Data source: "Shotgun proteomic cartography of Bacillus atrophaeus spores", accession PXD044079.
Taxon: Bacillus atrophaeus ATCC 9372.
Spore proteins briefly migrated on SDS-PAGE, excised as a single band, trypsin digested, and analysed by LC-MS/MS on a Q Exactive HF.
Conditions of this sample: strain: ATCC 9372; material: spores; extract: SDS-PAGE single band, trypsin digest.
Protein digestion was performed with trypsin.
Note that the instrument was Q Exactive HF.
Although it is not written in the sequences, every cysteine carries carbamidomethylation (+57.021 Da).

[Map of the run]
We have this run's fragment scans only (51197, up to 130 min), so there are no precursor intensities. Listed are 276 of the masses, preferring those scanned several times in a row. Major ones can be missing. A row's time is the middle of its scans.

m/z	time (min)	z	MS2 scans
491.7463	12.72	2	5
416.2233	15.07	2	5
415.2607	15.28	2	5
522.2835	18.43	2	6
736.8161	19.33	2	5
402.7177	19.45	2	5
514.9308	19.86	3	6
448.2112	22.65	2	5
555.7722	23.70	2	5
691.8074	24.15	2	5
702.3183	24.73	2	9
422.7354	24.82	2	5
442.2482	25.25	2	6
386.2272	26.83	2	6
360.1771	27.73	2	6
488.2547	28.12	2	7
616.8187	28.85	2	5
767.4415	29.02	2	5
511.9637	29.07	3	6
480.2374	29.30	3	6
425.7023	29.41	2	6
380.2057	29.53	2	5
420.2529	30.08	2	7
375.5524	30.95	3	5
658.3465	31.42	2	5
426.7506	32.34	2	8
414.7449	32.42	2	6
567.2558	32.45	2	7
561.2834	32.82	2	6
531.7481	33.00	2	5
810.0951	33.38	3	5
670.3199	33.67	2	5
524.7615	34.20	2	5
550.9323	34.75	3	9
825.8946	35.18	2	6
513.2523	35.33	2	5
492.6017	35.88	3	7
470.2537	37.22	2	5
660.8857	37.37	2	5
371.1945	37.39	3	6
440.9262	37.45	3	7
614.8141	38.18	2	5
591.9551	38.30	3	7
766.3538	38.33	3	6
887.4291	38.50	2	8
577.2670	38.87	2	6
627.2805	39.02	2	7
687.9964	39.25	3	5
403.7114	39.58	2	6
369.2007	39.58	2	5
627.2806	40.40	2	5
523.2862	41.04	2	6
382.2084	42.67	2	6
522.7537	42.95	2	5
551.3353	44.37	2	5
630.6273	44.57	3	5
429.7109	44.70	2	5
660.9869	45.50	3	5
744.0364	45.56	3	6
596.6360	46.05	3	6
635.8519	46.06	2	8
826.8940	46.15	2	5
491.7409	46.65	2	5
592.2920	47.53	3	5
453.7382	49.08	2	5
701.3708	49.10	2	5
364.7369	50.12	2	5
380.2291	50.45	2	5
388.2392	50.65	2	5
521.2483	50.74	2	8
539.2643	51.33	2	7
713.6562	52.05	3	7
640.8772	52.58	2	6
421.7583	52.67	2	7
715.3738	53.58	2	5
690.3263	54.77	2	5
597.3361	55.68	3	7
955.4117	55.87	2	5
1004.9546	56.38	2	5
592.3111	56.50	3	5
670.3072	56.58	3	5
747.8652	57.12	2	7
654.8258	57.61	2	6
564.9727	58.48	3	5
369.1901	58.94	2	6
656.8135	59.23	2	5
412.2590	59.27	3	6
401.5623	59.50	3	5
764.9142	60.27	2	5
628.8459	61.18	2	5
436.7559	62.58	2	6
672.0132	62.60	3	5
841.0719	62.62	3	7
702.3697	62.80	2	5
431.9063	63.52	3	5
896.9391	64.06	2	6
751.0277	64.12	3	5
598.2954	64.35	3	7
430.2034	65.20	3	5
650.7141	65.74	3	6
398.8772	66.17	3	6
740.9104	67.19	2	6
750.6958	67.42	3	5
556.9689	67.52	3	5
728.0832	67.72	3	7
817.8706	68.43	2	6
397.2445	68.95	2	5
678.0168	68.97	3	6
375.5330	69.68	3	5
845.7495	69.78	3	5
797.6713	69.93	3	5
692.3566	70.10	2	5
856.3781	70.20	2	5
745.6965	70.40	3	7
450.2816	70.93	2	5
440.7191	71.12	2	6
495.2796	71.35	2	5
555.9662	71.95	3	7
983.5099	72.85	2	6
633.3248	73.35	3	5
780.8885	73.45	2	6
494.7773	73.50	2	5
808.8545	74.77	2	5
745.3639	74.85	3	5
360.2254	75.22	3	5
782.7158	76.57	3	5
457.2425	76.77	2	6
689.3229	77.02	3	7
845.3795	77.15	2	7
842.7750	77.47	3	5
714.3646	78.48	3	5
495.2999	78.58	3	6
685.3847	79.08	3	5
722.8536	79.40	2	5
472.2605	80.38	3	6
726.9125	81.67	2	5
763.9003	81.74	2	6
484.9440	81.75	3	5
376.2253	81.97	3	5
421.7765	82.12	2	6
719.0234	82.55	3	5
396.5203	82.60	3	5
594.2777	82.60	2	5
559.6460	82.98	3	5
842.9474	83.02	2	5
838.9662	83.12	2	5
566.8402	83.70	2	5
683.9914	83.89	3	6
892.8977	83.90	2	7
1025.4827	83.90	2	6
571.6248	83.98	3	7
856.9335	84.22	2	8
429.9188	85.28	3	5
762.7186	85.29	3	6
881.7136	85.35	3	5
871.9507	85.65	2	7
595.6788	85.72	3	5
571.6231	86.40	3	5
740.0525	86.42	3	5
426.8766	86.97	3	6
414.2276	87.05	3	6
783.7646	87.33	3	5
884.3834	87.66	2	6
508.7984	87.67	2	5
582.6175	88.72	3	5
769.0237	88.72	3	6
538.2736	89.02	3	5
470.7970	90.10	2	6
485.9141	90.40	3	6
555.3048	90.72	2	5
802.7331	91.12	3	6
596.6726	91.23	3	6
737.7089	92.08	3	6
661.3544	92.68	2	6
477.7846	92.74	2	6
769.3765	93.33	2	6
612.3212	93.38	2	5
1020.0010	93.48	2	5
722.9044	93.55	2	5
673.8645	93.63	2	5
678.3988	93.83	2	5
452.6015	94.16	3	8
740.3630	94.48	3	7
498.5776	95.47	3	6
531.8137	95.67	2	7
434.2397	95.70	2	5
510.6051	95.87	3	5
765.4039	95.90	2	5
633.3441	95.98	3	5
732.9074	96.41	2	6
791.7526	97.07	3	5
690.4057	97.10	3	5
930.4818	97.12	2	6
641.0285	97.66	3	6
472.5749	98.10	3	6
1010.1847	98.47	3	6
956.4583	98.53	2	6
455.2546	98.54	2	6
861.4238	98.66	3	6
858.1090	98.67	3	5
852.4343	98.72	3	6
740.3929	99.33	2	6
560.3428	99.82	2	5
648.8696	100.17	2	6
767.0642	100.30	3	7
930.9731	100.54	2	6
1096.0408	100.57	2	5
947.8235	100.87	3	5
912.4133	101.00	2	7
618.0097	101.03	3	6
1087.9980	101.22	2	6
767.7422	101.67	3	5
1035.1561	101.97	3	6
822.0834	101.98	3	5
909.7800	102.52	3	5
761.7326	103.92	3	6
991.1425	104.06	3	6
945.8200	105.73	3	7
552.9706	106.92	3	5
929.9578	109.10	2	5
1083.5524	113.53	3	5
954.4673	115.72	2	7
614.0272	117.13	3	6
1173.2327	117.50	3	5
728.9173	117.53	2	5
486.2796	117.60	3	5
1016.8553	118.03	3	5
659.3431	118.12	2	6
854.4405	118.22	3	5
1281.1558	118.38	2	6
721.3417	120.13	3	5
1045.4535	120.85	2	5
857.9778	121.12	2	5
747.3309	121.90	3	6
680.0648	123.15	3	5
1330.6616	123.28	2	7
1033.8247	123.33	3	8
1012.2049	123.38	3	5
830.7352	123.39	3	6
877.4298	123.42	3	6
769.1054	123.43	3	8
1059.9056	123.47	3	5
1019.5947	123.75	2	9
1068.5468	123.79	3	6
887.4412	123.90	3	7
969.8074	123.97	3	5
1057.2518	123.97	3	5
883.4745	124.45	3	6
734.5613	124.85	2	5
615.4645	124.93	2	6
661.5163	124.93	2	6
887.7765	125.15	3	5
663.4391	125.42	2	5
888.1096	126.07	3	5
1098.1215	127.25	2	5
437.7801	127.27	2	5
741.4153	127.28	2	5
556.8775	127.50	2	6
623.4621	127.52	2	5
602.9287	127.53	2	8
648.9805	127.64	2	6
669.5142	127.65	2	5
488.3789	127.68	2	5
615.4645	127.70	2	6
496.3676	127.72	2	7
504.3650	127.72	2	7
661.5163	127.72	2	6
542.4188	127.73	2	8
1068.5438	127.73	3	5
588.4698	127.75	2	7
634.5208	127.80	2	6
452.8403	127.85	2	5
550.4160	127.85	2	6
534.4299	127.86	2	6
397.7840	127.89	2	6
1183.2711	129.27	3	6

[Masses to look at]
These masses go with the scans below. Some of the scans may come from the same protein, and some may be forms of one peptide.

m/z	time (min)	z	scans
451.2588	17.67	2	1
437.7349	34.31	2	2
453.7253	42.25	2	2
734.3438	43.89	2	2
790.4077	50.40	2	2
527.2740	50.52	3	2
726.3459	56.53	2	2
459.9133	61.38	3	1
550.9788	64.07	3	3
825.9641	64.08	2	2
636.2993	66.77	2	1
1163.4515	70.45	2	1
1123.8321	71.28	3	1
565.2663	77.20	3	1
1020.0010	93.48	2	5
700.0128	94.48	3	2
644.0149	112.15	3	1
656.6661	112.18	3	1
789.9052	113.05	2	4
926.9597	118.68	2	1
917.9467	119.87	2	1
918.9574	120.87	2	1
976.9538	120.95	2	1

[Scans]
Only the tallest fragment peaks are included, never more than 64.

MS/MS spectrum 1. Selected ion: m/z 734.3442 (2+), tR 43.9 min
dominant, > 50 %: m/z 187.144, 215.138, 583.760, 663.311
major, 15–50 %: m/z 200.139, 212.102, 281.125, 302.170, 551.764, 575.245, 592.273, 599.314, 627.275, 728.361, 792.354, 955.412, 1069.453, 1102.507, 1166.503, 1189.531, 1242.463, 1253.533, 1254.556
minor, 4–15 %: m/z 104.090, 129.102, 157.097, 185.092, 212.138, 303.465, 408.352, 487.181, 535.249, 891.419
Sequence: TLSPNYEAGSM(+15.99)GPK [99%]
From: Glucose-6-phosphate 1-dehydrogenase (zwf, A0ABN3ZDJ3)
Ion assignments: y1-H2O 129.10 | int SP-CO 157.10 | int SP 185.09 | a2 187.14 | int PN 212.10 | b2 215.14 | b3 302.17 | y5 535.25 | y6-NH3 575.25 | y11^2+ 583.76 | y6 592.27 | y7-CH4SO 599.31 | y12^2+ 627.28 | y7 663.31 | y8 792.35 | y9-CH4SO 891.42 | y9 955.41 | y10 1069.45 | y11-CH4SO 1102.51 | y11 1166.50 | y12 1253.53

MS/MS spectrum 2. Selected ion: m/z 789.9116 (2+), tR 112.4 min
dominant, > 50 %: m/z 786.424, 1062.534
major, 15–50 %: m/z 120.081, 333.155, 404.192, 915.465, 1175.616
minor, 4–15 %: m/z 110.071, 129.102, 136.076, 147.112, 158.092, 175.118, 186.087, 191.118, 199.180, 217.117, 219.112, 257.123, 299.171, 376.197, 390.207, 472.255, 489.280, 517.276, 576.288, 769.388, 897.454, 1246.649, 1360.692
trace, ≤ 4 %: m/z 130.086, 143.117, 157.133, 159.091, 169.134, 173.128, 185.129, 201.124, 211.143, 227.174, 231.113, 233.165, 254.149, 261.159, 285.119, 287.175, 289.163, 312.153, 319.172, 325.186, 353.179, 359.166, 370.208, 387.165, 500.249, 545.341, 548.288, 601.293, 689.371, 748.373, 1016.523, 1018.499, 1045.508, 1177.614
Sequence: FANAIFEPLWTNR [90%]
From: Glucose-6-phosphate 1-dehydrogenase (zwf, A0ABN3ZDJ3)
Ion assignments: Imm-F 120.08 | int AI-CO 157.13 | y1-NH3 158.09 | Imm-W 159.09 | y1 175.12 | int AI 185.13 | int AN 186.09 | a2 191.12 | int PL 211.14 | b2 219.11 | int IF-CO 233.17 | int ANA 257.12 | int IF 261.16 | y2 289.16 | int NAI 299.17 | b3 333.16 | int ANAI 370.21 | a4 376.20 | b4-NH3 387.17 | y3 390.21 | b4 404.19 | a5 489.28 | b5-NH3 500.25 | b5 517.28 | y4 576.29 | y5 689.37 | y6 786.42 | y7-H2O 897.45 | y7 915.47 | y8-NH3 1045.51 | y8 1062.53 | y9 1175.62 | y10 1246.65 | y11 1360.69

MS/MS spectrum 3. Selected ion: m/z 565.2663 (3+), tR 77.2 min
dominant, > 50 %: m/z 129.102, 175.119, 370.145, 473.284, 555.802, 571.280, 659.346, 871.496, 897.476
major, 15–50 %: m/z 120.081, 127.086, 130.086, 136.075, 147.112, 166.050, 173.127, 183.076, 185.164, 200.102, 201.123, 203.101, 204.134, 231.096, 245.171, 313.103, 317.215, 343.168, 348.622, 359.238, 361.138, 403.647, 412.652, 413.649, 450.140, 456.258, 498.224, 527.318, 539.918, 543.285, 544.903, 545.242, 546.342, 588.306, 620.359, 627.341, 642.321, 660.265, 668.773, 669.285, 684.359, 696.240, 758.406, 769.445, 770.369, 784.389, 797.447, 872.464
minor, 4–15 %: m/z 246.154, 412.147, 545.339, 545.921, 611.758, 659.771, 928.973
Sequence: none found

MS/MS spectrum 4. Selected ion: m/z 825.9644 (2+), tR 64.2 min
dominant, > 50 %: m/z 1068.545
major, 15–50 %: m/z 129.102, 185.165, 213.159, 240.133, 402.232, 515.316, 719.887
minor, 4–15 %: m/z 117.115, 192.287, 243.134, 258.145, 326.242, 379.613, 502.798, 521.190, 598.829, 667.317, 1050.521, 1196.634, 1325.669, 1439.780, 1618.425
Sequence: LVIEKPFGHDLPSAK [90%]
From: Glucose-6-phosphate 1-dehydrogenase (zwf, A0ABN3ZDJ3)
Ion assignments: y1-H2O 129.10 | a2 185.17 | b2 213.16 | int EK-H2O 240.13 | int IE 243.13 | int EK 258.15 | b3 326.24 | y4 402.23 | y5 515.32 | y11^2+ 598.83 | int PFGHDL 667.32 | y13^2+ 719.89 | y10-H2O 1050.52 | y10 1068.55 | y11 1196.63 | y12 1325.67

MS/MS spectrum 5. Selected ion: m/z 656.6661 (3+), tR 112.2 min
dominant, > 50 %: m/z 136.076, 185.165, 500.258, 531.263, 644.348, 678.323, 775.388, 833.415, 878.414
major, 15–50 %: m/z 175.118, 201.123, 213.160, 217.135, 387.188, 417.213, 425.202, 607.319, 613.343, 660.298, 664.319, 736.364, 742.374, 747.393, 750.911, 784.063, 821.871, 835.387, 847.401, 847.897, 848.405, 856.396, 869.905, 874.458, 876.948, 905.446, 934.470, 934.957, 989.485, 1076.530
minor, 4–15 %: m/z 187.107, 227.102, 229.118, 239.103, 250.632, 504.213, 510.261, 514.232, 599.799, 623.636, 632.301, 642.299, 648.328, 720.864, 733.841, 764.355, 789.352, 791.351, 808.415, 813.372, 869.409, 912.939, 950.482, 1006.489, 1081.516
Sequence: VLLDQLELTYEIPNNR and a potassium ion in place of a proton (+37.956 Da), position not fixed by the fragments [90%]
From: Glucose-6-phosphate 1-dehydrogenase (zwf, A0ABN3ZDJ3)
Ion assignments: Imm-Y 136.08 | y1 175.12 | a2 185.17 | b2 213.16 | y4^2+ 250.63 | y4 500.26 | y5 613.34 | y15^3+ 623.64 | y6 742.37 | y12^2+ 764.36 | y13-NH3^2+ 813.37 | y13^2+ 821.87 | y14-H2O^2+ 869.41 | y14-NH3^2+ 869.91 | y14^2+ 878.41 | y7 905.45 | y15^2+ 934.96 | y8 1006.49

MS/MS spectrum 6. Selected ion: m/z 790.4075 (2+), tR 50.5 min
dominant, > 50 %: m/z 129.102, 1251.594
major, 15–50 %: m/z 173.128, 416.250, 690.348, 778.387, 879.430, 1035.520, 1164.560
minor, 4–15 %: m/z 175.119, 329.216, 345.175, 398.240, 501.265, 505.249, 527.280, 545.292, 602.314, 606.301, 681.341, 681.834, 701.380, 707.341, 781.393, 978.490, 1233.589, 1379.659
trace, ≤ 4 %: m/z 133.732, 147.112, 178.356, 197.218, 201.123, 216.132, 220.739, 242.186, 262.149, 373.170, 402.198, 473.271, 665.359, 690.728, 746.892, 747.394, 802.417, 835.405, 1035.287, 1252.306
Sequence: SLKSEGVTATTGWSR [99%]
From: Glucose-6-phosphate 1-dehydrogenase (zwf, A0ABN3ZDJ3)
Ion assignments: a2 173.13 | y1 175.12 | b2 201.12 | int KS 216.13 | int LK 242.19 | y2 262.15 | b3 329.22 | int KSE 345.18 | int SEGV 373.17 | b4-H2O 398.24 | int KSEG 402.20 | b4 416.25 | y4 505.25 | b5-H2O 527.28 | b5 545.29 | b6 602.31 | y5 606.30 | y13-H2O^2+ 681.34 | y13-NH3^2+ 681.83 | y13^2+ 690.35 | b7 701.38 | y6 707.34 | y14^2+ 746.89 | y14^2+ iso1 747.39 | y7 778.39 | p-H2O^2+ 781.39 | b8 802.42 | y8 879.43 | y9 978.49 | y10 1035.52 | y11 1164.56 | y12-H2O 1233.59 | y12 1251.59

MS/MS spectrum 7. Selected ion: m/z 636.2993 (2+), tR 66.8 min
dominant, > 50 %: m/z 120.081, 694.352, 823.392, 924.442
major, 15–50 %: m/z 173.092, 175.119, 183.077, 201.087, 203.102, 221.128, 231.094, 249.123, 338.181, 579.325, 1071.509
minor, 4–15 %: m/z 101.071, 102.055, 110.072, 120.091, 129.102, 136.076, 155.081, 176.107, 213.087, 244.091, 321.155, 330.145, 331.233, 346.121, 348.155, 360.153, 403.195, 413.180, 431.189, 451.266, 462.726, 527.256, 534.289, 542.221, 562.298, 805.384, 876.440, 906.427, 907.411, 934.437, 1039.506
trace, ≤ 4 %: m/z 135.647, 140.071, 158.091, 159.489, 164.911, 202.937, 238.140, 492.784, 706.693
Sequence: EAFTEDQIYR [99%]
From: Glucose-6-phosphate 1-dehydrogenase (zwf, A0ABN3ZDJ3)
Ion assignments: Imm-Q 101.07 | a1 102.06 | Imm-F 120.08 | Imm-Y 136.08 | y1-NH3 158.09 | a2 173.09 | y1 175.12 | b2-H2O 183.08 | b2 201.09 | int FT-CO 221.13 | int DQ 244.09 | int FT 249.12 | y2-NH3 321.16 | b3-H2O 330.15 | y2 338.18 | b3 348.16 | y6-H2O^2+ 403.20 | b4-H2O 431.19 | y3 451.27 | y7^2+ 462.73 | y8-H2O^2+ 527.26 | y4-NH3 562.30 | y4 579.33 | y5 694.35 | y6-H2O 805.38 | y6 823.39 | y7-H2O 906.43 | y7-NH3 907.41 | y7 924.44 | y8 1071.51

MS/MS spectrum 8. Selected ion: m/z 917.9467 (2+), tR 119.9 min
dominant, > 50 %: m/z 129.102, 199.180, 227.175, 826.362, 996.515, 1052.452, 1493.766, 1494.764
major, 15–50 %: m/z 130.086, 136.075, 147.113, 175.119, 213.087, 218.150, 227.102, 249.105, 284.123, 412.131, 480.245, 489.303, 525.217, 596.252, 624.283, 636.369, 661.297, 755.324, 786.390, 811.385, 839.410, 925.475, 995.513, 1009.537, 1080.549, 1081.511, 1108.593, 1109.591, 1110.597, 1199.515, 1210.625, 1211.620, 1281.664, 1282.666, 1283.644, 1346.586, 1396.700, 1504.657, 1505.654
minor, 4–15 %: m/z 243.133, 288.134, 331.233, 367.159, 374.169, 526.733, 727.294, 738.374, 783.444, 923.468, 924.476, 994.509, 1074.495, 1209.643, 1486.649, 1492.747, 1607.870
Sequence: no reliable match

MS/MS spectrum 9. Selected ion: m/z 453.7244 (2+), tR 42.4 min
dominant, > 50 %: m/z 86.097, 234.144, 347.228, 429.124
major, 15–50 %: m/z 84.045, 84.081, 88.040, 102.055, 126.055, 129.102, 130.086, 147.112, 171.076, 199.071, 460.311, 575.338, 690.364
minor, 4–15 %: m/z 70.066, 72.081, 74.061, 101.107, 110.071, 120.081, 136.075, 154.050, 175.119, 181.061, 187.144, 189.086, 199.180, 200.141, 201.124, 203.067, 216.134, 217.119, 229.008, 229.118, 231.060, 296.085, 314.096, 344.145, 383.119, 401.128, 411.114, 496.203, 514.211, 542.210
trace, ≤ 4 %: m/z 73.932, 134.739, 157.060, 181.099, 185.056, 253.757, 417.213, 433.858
Sequence: ESDDLLSK [99%]
From: Glucose-6-phosphate 1-dehydrogenase (zwf, A0ABN3ZDJ3)
Ion assignments: Imm-E-H2O 84.05 | Imm-K-NH3 84.08 | Imm-L/I 86.10 | Imm-D 88.04 | Imm-K 101.11 | a1 102.06 | y1-H2O 129.10 | y1-NH3 130.09 | y1 147.11 | int SD-H2O 185.06 | a2 189.09 | b2-H2O 199.07 | int LS 201.12 | int SD 203.07 | y2-H2O 216.13 | y2-NH3 217.12 | int DL 229.12 | int DD 231.06 | y2 234.14 | b3-H2O 314.10 | int DDL 344.15 | y3 347.23 | b4-H2O 429.12 | y4 460.31 | b5-H2O 542.21 | y5 575.34 | y6 690.36

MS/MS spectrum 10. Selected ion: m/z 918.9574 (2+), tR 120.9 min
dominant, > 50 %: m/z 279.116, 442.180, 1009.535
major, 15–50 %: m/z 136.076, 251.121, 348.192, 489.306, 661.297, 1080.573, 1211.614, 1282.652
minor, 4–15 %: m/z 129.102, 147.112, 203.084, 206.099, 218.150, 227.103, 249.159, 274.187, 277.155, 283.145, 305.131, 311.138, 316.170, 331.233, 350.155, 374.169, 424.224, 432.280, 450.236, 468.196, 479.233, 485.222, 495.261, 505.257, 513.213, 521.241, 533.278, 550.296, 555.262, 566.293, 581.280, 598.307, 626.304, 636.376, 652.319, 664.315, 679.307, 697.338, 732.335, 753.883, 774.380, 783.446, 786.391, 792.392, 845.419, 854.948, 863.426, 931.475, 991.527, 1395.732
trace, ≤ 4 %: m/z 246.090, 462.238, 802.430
Sequence: MFYLAMAPEFFGTIAK [99%]
From: Glucose-6-phosphate 1-dehydrogenase (zwf, A0ABN3ZDJ3)
Ion assignments: y1-H2O 129.10 | Imm-Y 136.08 | y1 147.11 | int AM 203.08 | y2 218.15 | int PE 227.10 | int YL-CO 249.16 | a2 251.12 | int YL 277.16 | b2 279.12 | int FY-CO 283.15 | int FY 311.14 | int LAM 316.17 | y3 331.23 | int YLA 348.19 | int PEF 374.17 | int FYL 424.22 | y4 432.28 | b3 442.18 | int YLAM 479.23 | y5 489.31 | int FYLA 495.26 | int PEFF 521.24 | b4 555.26 | a5 598.31 | b5 626.30 | y6 636.38 | int PEFFGT 679.31 | y7 783.45 | y9-H2O 991.53 | y9 1009.54 | y10 1080.57 | y11 1211.61 | y12 1282.65 | y13 1395.73

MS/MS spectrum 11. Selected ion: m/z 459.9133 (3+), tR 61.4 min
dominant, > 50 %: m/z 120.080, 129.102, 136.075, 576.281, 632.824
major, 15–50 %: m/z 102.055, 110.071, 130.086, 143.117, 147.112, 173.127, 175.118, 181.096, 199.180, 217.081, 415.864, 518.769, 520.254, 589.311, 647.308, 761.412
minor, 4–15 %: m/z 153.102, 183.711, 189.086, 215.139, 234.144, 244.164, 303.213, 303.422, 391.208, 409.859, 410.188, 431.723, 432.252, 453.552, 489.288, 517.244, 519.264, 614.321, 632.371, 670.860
Sequence: ILDRFDEWKR [99%]
From: Prephenate dehydrogenase (BATR1942_09175, A0ABM5LXY4)
Ion assignments: Imm-E 102.06 | Imm-F 120.08 | y1 175.12 | a2 199.18 | y2 303.21 | y3 489.29 | y7^2+ 518.77 | y8^2+ 576.28 | y9^2+ 632.82

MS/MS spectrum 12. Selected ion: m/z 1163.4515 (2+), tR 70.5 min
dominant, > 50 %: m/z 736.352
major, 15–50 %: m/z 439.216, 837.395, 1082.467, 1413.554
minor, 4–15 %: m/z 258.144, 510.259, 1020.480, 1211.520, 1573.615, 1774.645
Sequence: LDYCSNCSDEMNTPEAYEK [90%]
From: Glucose-6-phosphate 1-dehydrogenase (zwf, A0ABN3ZDJ3)
Ion assignments: y2-H2O 258.14 | y3 439.22 | y4 510.26 | y6 736.35 | y7 837.40 | y9 1082.47 | y10 1211.52 | y13 1573.62

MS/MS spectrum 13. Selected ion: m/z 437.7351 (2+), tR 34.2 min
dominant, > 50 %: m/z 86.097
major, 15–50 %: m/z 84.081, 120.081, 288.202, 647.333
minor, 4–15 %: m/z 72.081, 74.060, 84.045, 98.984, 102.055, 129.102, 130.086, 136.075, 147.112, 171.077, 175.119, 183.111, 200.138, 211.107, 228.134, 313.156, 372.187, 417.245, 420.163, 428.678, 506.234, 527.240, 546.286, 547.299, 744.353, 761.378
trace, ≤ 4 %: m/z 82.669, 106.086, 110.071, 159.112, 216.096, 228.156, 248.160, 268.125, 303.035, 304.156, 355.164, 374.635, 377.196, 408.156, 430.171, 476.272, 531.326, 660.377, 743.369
Sequence: LNTEEIR [99%]
From: Glucose-6-phosphate 1-dehydrogenase (zwf, A0ABN3ZDJ3)
Ion assignments: Imm-T 74.06 | Imm-E-H2O 84.05 | Imm-L/I 86.10 | Imm-E 102.06 | y1 175.12 | a2 200.14 | b2-NH3 211.11 | int NT 216.10 | b2 228.13 | y2 288.20 | y6-H2O^2+ 372.19 | y3 417.25 | y4 546.29 | y5 647.33 | y6-H2O 743.37 | y6-NH3 744.35 | y6 761.38

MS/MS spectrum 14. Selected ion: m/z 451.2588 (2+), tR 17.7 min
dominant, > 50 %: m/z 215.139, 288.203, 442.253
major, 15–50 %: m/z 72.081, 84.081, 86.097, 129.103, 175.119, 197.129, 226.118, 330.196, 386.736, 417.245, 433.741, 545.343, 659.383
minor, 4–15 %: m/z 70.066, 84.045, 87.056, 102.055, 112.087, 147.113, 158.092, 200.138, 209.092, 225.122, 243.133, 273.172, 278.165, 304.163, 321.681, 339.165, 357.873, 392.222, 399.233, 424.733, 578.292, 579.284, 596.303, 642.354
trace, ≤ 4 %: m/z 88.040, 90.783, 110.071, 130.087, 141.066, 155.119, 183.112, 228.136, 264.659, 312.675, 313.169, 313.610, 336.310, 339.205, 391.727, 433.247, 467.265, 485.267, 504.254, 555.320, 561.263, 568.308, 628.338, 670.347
Sequence: ELNKEIR [99%]
From: Glucose-6-phosphate 1-dehydrogenase (zwf, A0ABN3ZDJ3)
Ion assignments: Imm-E-H2O 84.05 | Imm-K-NH3 84.08 | Imm-L/I 86.10 | Imm-N 87.06 | a1 102.06 | Imm-R-NH3 112.09 | y1-NH3 158.09 | y1 175.12 | int LN-CO 200.14 | a2 215.14 | b2-H2O 225.12 | int LN 228.14 | b2 243.13 | y4-NH3^2+ 264.66 | y4^2+ 273.17 | y2 288.20 | y5-NH3^2+ 321.68 | y5^2+ 330.20 | b3-H2O 339.17 | y6^2+ 386.74 | y3-H2O 399.23 | y3 417.25 | p-H2O^2+ 442.25 | b4-H2O 467.27 | b4 485.27 | y4 545.34 | b5-H2O 596.30 | y5-NH3 642.35 | y5 659.38

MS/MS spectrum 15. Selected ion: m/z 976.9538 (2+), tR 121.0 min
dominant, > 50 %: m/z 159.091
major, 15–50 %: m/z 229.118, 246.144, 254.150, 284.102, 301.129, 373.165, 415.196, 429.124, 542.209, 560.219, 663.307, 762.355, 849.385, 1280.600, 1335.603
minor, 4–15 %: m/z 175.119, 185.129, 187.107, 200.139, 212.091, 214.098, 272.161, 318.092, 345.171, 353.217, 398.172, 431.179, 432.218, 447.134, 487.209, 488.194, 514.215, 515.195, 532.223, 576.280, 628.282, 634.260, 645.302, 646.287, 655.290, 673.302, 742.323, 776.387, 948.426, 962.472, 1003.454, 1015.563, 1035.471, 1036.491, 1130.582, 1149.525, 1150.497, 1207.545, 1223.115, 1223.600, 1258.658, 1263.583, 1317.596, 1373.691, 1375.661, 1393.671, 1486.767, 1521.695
Sequence: ESDDLLSKDGFQWWNI [99%]
From: Glucose-6-phosphate 1-dehydrogenase (zwf, A0ABN3ZDJ3)
Ion assignments: Imm-W 159.09 | y2-NH3 229.12 | y2 246.14 | int WN 301.13 | int SDD 318.09 | int WW-CO 345.17 | int WW 373.17 | y3-NH3 415.20 | b4-H2O 429.12 | int SDDL 431.18 | y3 432.22 | b4 447.13 | int WWN 487.21 | a5 532.22 | b5-H2O 542.21 | b5 560.22 | a6 645.30 | b6-H2O 655.29 | b6 673.30 | b7-H2O 742.32 | b9 1003.45 | b11 1207.55 | y10-NH3 1263.58 | y10 1280.60 | b12-H2O 1317.60 | b12 1335.60
Likely interfering peptide: IASVLGLTMGEQELLDQDVEELIEKR, 3+, precursor 976.85. Ions: y1 175.12 | b2 185.13 | b3 272.16 | y10 1258.66 | y11 1373.69 | y12 1486.77

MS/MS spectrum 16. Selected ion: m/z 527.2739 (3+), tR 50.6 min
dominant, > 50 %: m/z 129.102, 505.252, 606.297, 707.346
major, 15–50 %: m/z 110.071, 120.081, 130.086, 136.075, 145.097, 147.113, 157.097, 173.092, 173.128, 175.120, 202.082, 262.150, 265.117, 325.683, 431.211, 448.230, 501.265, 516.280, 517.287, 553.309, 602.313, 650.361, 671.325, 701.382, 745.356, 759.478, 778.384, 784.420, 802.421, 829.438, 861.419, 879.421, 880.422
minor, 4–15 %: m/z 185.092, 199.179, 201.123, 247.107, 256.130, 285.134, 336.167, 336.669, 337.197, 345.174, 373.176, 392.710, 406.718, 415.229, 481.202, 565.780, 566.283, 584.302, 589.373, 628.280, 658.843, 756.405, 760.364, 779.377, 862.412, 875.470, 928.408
The same neutral mass as scan 6, in a different charge state and at about the same time. Shared peaks include scan 6's b7, b8, y1, y2, y4, y5, y6 and y7.
Sequence: SLKSEGVTATTGWSR [99%]
From: Glucose-6-phosphate 1-dehydrogenase (zwf, A0ABN3ZDJ3)
Ion assignments: int GV-CO 129.10 | int TA-CO 145.10 | int GV 157.10 | int TA 173.09 | a2 173.13 | y1 175.12 | b2 201.12 | y2 262.15 | y6-H2O^2+ 345.17 | b8-H2O^2+ 392.71 | y3 448.23 | y4 505.25 | b6-H2O 584.30 | b6 602.31 | y5 606.30 | b7 701.38 | y6 707.35 | y7 778.38 | b8-H2O 784.42 | b8 802.42 | y8-H2O 861.42 | y8-NH3 862.41

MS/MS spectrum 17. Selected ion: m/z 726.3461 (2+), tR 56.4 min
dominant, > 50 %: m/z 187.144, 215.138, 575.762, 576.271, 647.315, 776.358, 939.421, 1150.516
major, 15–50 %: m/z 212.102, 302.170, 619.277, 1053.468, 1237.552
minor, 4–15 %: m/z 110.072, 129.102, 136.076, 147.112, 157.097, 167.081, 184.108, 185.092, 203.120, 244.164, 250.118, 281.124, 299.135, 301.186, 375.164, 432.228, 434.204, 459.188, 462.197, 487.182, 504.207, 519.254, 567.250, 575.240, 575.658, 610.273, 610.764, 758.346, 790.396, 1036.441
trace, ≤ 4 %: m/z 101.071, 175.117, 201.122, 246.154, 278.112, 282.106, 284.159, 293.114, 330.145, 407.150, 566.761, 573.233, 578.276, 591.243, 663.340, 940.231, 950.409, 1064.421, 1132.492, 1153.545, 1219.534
Against scan 1, the neutral mass is about 16.00 Da lighter. Recurring here: that scan's b2 and b3. Moved by the same mass: scan 1's y5 to 519.25, y7 to 647.32, y8 to 776.36, y9 to 939.42, y10 to 1053.47.
Sequence: TLSPNYEAGSMGPK [99%]
From: Glucose-6-phosphate 1-dehydrogenase (zwf, A0ABN3ZDJ3)
Ion assignments: y1-H2O 129.10 | Imm-Y 136.08 | y1 147.11 | int SP-CO 157.10 | int SP-H2O 167.08 | int PN-CO 184.11 | int SP 185.09 | a2 187.14 | int LS 201.12 | int PN 212.10 | b2 215.14 | y2 244.16 | int NY-CO 250.12 | int NY 278.11 | int SPN-H2O 281.12 | b3-H2O 284.16 | int YE 293.11 | int SPN 299.14 | y3 301.19 | b3 302.17 | int PNY 375.16 | y4 432.23 | int SPNY 462.20 | int PNYE 504.21 | y5 519.25 | y11-H2O^2+ 566.76 | y11-NH3^2+ 567.25 | int PNYEA 575.24 | y11^2+ 575.76 | y12-H2O^2+ 610.27 | y12-NH3^2+ 610.76 | y12^2+ 619.28 | y7 647.32 | y8-H2O 758.35 | y8 776.36 | y9 939.42 | y10-NH3 1036.44 | y10 1053.47 | y11 1150.52 | y12-H2O 1219.53 | y12 1237.55

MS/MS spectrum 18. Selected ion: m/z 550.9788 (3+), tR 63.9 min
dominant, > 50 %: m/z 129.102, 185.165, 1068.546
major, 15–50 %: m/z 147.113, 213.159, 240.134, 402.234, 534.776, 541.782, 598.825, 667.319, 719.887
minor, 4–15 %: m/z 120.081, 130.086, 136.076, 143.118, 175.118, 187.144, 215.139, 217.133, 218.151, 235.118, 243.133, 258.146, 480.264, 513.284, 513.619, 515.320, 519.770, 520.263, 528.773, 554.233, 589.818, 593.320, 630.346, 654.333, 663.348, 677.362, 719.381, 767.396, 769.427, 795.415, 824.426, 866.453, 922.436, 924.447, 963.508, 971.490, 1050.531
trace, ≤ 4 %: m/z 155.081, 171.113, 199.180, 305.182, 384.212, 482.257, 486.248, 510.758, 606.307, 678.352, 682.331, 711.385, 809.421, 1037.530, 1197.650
Same neutral mass as scan 4, in a different charge state and at about the same time. The peaks in common include that scan's b2, y4, y5, y10, y11^2+ and y13^2+.
Sequence: LVIEKPFGHDLPSAK [99%]
From: Glucose-6-phosphate 1-dehydrogenase (zwf, A0ABN3ZDJ3)
Ion assignments: Imm-F 120.08 | y1-H2O 129.10 | y1-NH3 130.09 | y1 147.11 | a2 185.17 | b2 213.16 | int IE-CO 215.14 | y2 218.15 | int EK-H2O 240.13 | int IE 243.13 | int EK 258.15 | y3 305.18 | y7^2+ 384.21 | y4 402.23 | y13^3+ 480.26 | y9^2+ 486.25 | y14^3+ 513.28 | y14^3+ iso1 513.62 | y5 515.32 | y10^2+ 534.78 | int PFGHD 554.23 | y11-H2O^2+ 589.82 | y11^2+ 598.83 | y6 630.35 | y12-H2O^2+ 654.33 | y12^2+ 663.35 | int PFGHDL 667.32 | y13^2+ 719.89 | y7 767.40 | y14^2+ 769.43 | y8 824.43 | y9 971.49 | y10-H2O 1050.53 | y10 1068.55

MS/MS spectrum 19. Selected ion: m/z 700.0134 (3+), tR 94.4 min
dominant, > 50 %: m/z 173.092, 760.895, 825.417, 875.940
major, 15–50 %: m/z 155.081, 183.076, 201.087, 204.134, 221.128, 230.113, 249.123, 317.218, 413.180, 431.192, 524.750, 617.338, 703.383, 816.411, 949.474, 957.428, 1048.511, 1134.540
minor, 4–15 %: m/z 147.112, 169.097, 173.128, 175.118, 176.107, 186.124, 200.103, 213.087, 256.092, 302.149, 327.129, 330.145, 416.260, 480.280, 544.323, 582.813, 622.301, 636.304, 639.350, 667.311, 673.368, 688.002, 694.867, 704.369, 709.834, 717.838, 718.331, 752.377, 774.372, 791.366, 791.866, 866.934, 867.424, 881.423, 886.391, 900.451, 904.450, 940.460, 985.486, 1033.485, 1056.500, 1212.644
Sequence: EAFTEDQIYRIDHYLGK [99%]
From: Glucose-6-phosphate 1-dehydrogenase (zwf, A0ABN3ZDJ3)
Ion assignments: y1 147.11 | a2 173.09 | b2-H2O 183.08 | y2-H2O 186.12 | b2 201.09 | y2 204.13 | int FT-CO 221.13 | int FT 249.12 | y3 317.22 | b3-H2O 330.15 | b4-H2O 431.19 | y4 480.28 | y9^2+ 582.81 | y5 617.34 | y10^2+ 639.35 | y11-NH3^2+ 694.87 | y11^2+ 703.38 | y12-NH3^2+ 752.38 | y12^2+ 760.90 | y13-H2O^2+ 816.41 | y13^2+ 825.42 | y14-H2O^2+ 866.93 | y14-NH3^2+ 867.42 | y14^2+ 875.94 | y15^2+ 949.47

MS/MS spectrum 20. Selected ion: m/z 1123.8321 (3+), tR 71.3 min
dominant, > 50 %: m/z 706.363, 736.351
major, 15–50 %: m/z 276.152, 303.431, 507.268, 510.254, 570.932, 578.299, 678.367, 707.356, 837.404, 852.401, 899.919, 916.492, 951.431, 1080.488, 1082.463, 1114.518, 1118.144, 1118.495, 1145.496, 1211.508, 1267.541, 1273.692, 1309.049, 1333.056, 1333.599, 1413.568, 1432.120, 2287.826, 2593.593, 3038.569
Relative to scan 12, the neutral mass is about 1043.59 Da heavier. The peaks in common include that scan's y4, y6, y7, y9 and y10.
Sequence: LGGAAHAQPIKLDYCSNCSDEMNTPEAYEK [90%]
From: Glucose-6-phosphate 1-dehydrogenase (zwf, A0ABN3ZDJ3)
Ion assignments: y2 276.15 | b6 507.27 | y4 510.25 | b7 578.30 | a8 678.37 | b8 706.36 | y6 736.35 | y7 837.40 | b10 916.49 | y8 951.43 | y9 1082.46 | p-NH3^3+ 1118.14 | y10 1211.51 | b24-NH3^2+ 1309.05 | y12 1413.57 | y24^2+ 1432.12

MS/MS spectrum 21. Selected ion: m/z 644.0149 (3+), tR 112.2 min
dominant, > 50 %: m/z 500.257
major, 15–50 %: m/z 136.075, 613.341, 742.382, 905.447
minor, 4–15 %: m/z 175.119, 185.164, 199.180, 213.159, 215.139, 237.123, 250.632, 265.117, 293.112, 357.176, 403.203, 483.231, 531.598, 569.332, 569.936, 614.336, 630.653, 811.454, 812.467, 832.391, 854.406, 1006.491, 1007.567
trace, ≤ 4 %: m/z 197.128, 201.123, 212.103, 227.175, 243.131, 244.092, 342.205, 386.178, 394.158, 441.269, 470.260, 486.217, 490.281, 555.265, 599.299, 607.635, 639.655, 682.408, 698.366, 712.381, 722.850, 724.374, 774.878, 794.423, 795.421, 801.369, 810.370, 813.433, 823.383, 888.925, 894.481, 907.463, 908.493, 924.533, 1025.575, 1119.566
Relative to scan 5, this peptide measures about 37.95 Da lighter. Shared peaks include scan 5's b2, y1, y4, y4^2+, y5, y6, y7 and y8.
Sequence: VLLDQLELTYEIPNNR [99%]
From: Glucose-6-phosphate 1-dehydrogenase (zwf, A0ABN3ZDJ3)
Ion assignments: Imm-Y 136.08 | y1 175.12 | a2 185.16 | int LT-H2O 197.13 | int LL-CO 199.18 | int PN 212.10 | b2 213.16 | int LT 215.14 | int LL 227.18 | int TY-CO 237.12 | int LE 243.13 | int DQ 244.09 | y4^2+ 250.63 | int TY 265.12 | int YE 293.11 | int LDQ 357.18 | y3-NH3 386.18 | int TYE 394.16 | y3 403.20 | b4 441.27 | int LLDQ 470.26 | y4-NH3 483.23 | int DQLE 486.22 | y4 500.26 | b5 569.33 | y5 613.34 | b6 682.41 | y6-H2O 724.37 | y6 742.38 | b7-NH3 794.42 | b7 811.45 | y7 905.45 | y15-NH3^2+ 907.46 | b8 924.53 | y8 1006.49 | b9-H2O 1007.57 | b9 1025.58 | y9 1119.57

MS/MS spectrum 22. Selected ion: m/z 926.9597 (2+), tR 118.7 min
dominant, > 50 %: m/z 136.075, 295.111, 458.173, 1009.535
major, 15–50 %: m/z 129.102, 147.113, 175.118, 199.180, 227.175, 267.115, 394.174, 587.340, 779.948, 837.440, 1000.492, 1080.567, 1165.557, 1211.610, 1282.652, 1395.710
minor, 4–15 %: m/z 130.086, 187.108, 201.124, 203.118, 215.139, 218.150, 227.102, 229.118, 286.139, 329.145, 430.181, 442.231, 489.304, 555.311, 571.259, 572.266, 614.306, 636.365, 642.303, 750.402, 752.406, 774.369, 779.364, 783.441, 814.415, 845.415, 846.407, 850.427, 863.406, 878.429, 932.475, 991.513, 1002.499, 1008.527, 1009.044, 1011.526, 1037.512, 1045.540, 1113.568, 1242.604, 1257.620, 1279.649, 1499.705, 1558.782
Relative to scan 10, this peptide measures about 16.00 Da heavier. Recurring here: scan 10's y5, y6, y7, y9, y10, y11, y12 and y13. Moved by the same mass: that scan's b3 to 458.17, b4 to 571.26, b5 to 642.30.
Sequence: M(+15.99)FYLAMAPEFFGTIAK [90%]
From: Glucose-6-phosphate 1-dehydrogenase (zwf, A0ABN3ZDJ3)
Ion assignments: y1-H2O 129.10 | y1-NH3 130.09 | Imm-Y 136.08 | y1 147.11 | y2-NH3 201.12 | int TI 215.14 | y2 218.15 | int PE 227.10 | a2 267.12 | b2 295.11 | b3-CH4SO 394.17 | a3 430.18 | b3 458.17 | y5 489.30 | b4 571.26 | y6 636.37 | b5 642.30 | y7 783.44 | y9-H2O 991.51 | y9 1009.54 | y10 1080.57 | y11 1211.61 | y12 1282.65 | y13 1395.71 | y14 1558.78

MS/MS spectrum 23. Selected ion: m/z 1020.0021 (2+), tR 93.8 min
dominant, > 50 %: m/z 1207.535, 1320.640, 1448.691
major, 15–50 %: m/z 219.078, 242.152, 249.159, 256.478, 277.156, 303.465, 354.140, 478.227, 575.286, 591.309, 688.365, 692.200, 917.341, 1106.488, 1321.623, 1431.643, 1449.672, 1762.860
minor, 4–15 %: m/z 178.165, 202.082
Sequence: YISNIQITSSEDLGVEDR [90%]
From: Glucose-6-phosphate 1-dehydrogenase (zwf, A0ABN3ZDJ3)
Ion assignments: int SN 202.08 | int IQ 242.15 | a2 249.16 | b2 277.16 | b4 478.23 | y5 575.29 | b5 591.31 | y6 688.37 | y10 1106.49 | y11 1207.54 | y12 1320.64 | y13-NH3 1431.64 | y13 1448.69 | y16 1762.86

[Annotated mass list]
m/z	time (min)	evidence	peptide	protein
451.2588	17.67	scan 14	ELNKEIR	zwf
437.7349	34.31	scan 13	LNTEEIR	zwf
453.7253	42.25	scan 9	ESDDLLSK	zwf
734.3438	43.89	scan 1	TLSPNYEAGSM(+15.99)GPK	zwf
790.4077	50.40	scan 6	SLKSEGVTATTGWSR	zwf
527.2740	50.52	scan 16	SLKSEGVTATTGWSR	zwf
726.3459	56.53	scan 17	TLSPNYEAGSMGPK	zwf
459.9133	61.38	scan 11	ILDRFDEWKR	Prephenate dehydrogenase (A0ABM5LXY4)
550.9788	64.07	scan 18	LVIEKPFGHDLPSAK	zwf
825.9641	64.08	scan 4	LVIEKPFGHDLPSAK	zwf
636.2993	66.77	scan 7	EAFTEDQIYR	zwf
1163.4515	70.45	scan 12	LDYCSNCSDEMNTPEAYEK	zwf
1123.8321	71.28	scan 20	LGGAAHAQPIKLDYCSNCSDEMNTPEAYEK	zwf
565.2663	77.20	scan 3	unknown	-
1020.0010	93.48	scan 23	YISNIQITSSEDLGVEDR	zwf
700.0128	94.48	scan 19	EAFTEDQIYRIDHYLGK	zwf
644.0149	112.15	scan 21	VLLDQLELTYEIPNNR	zwf
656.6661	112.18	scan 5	VLLDQLELTYEIPNNR, carrying a potassium ion in place of a proton (+37.956 Da) at an undetermined site	zwf
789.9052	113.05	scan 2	FANAIFEPLWTNR	zwf
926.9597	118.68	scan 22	M(+15.99)FYLAMAPEFFGTIAK	zwf
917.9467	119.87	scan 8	unknown	-
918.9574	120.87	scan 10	MFYLAMAPEFFGTIAK	zwf
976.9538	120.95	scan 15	ESDDLLSKDGFQWWNI	zwf

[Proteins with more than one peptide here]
- Scans 1, 2, 4, 5, 6, 7, 9, 10, 12, 13, 14, 15, 16, 17, 18, 19, 20, 21, 22 and 23: 15 peptides of Glucose-6-phosphate 1-dehydrogenase (zwf, A0ABN3ZDJ3). These scans cover residues 99-184, 195-225, 258-264, 394-423 and 461-490 of its 490 residues.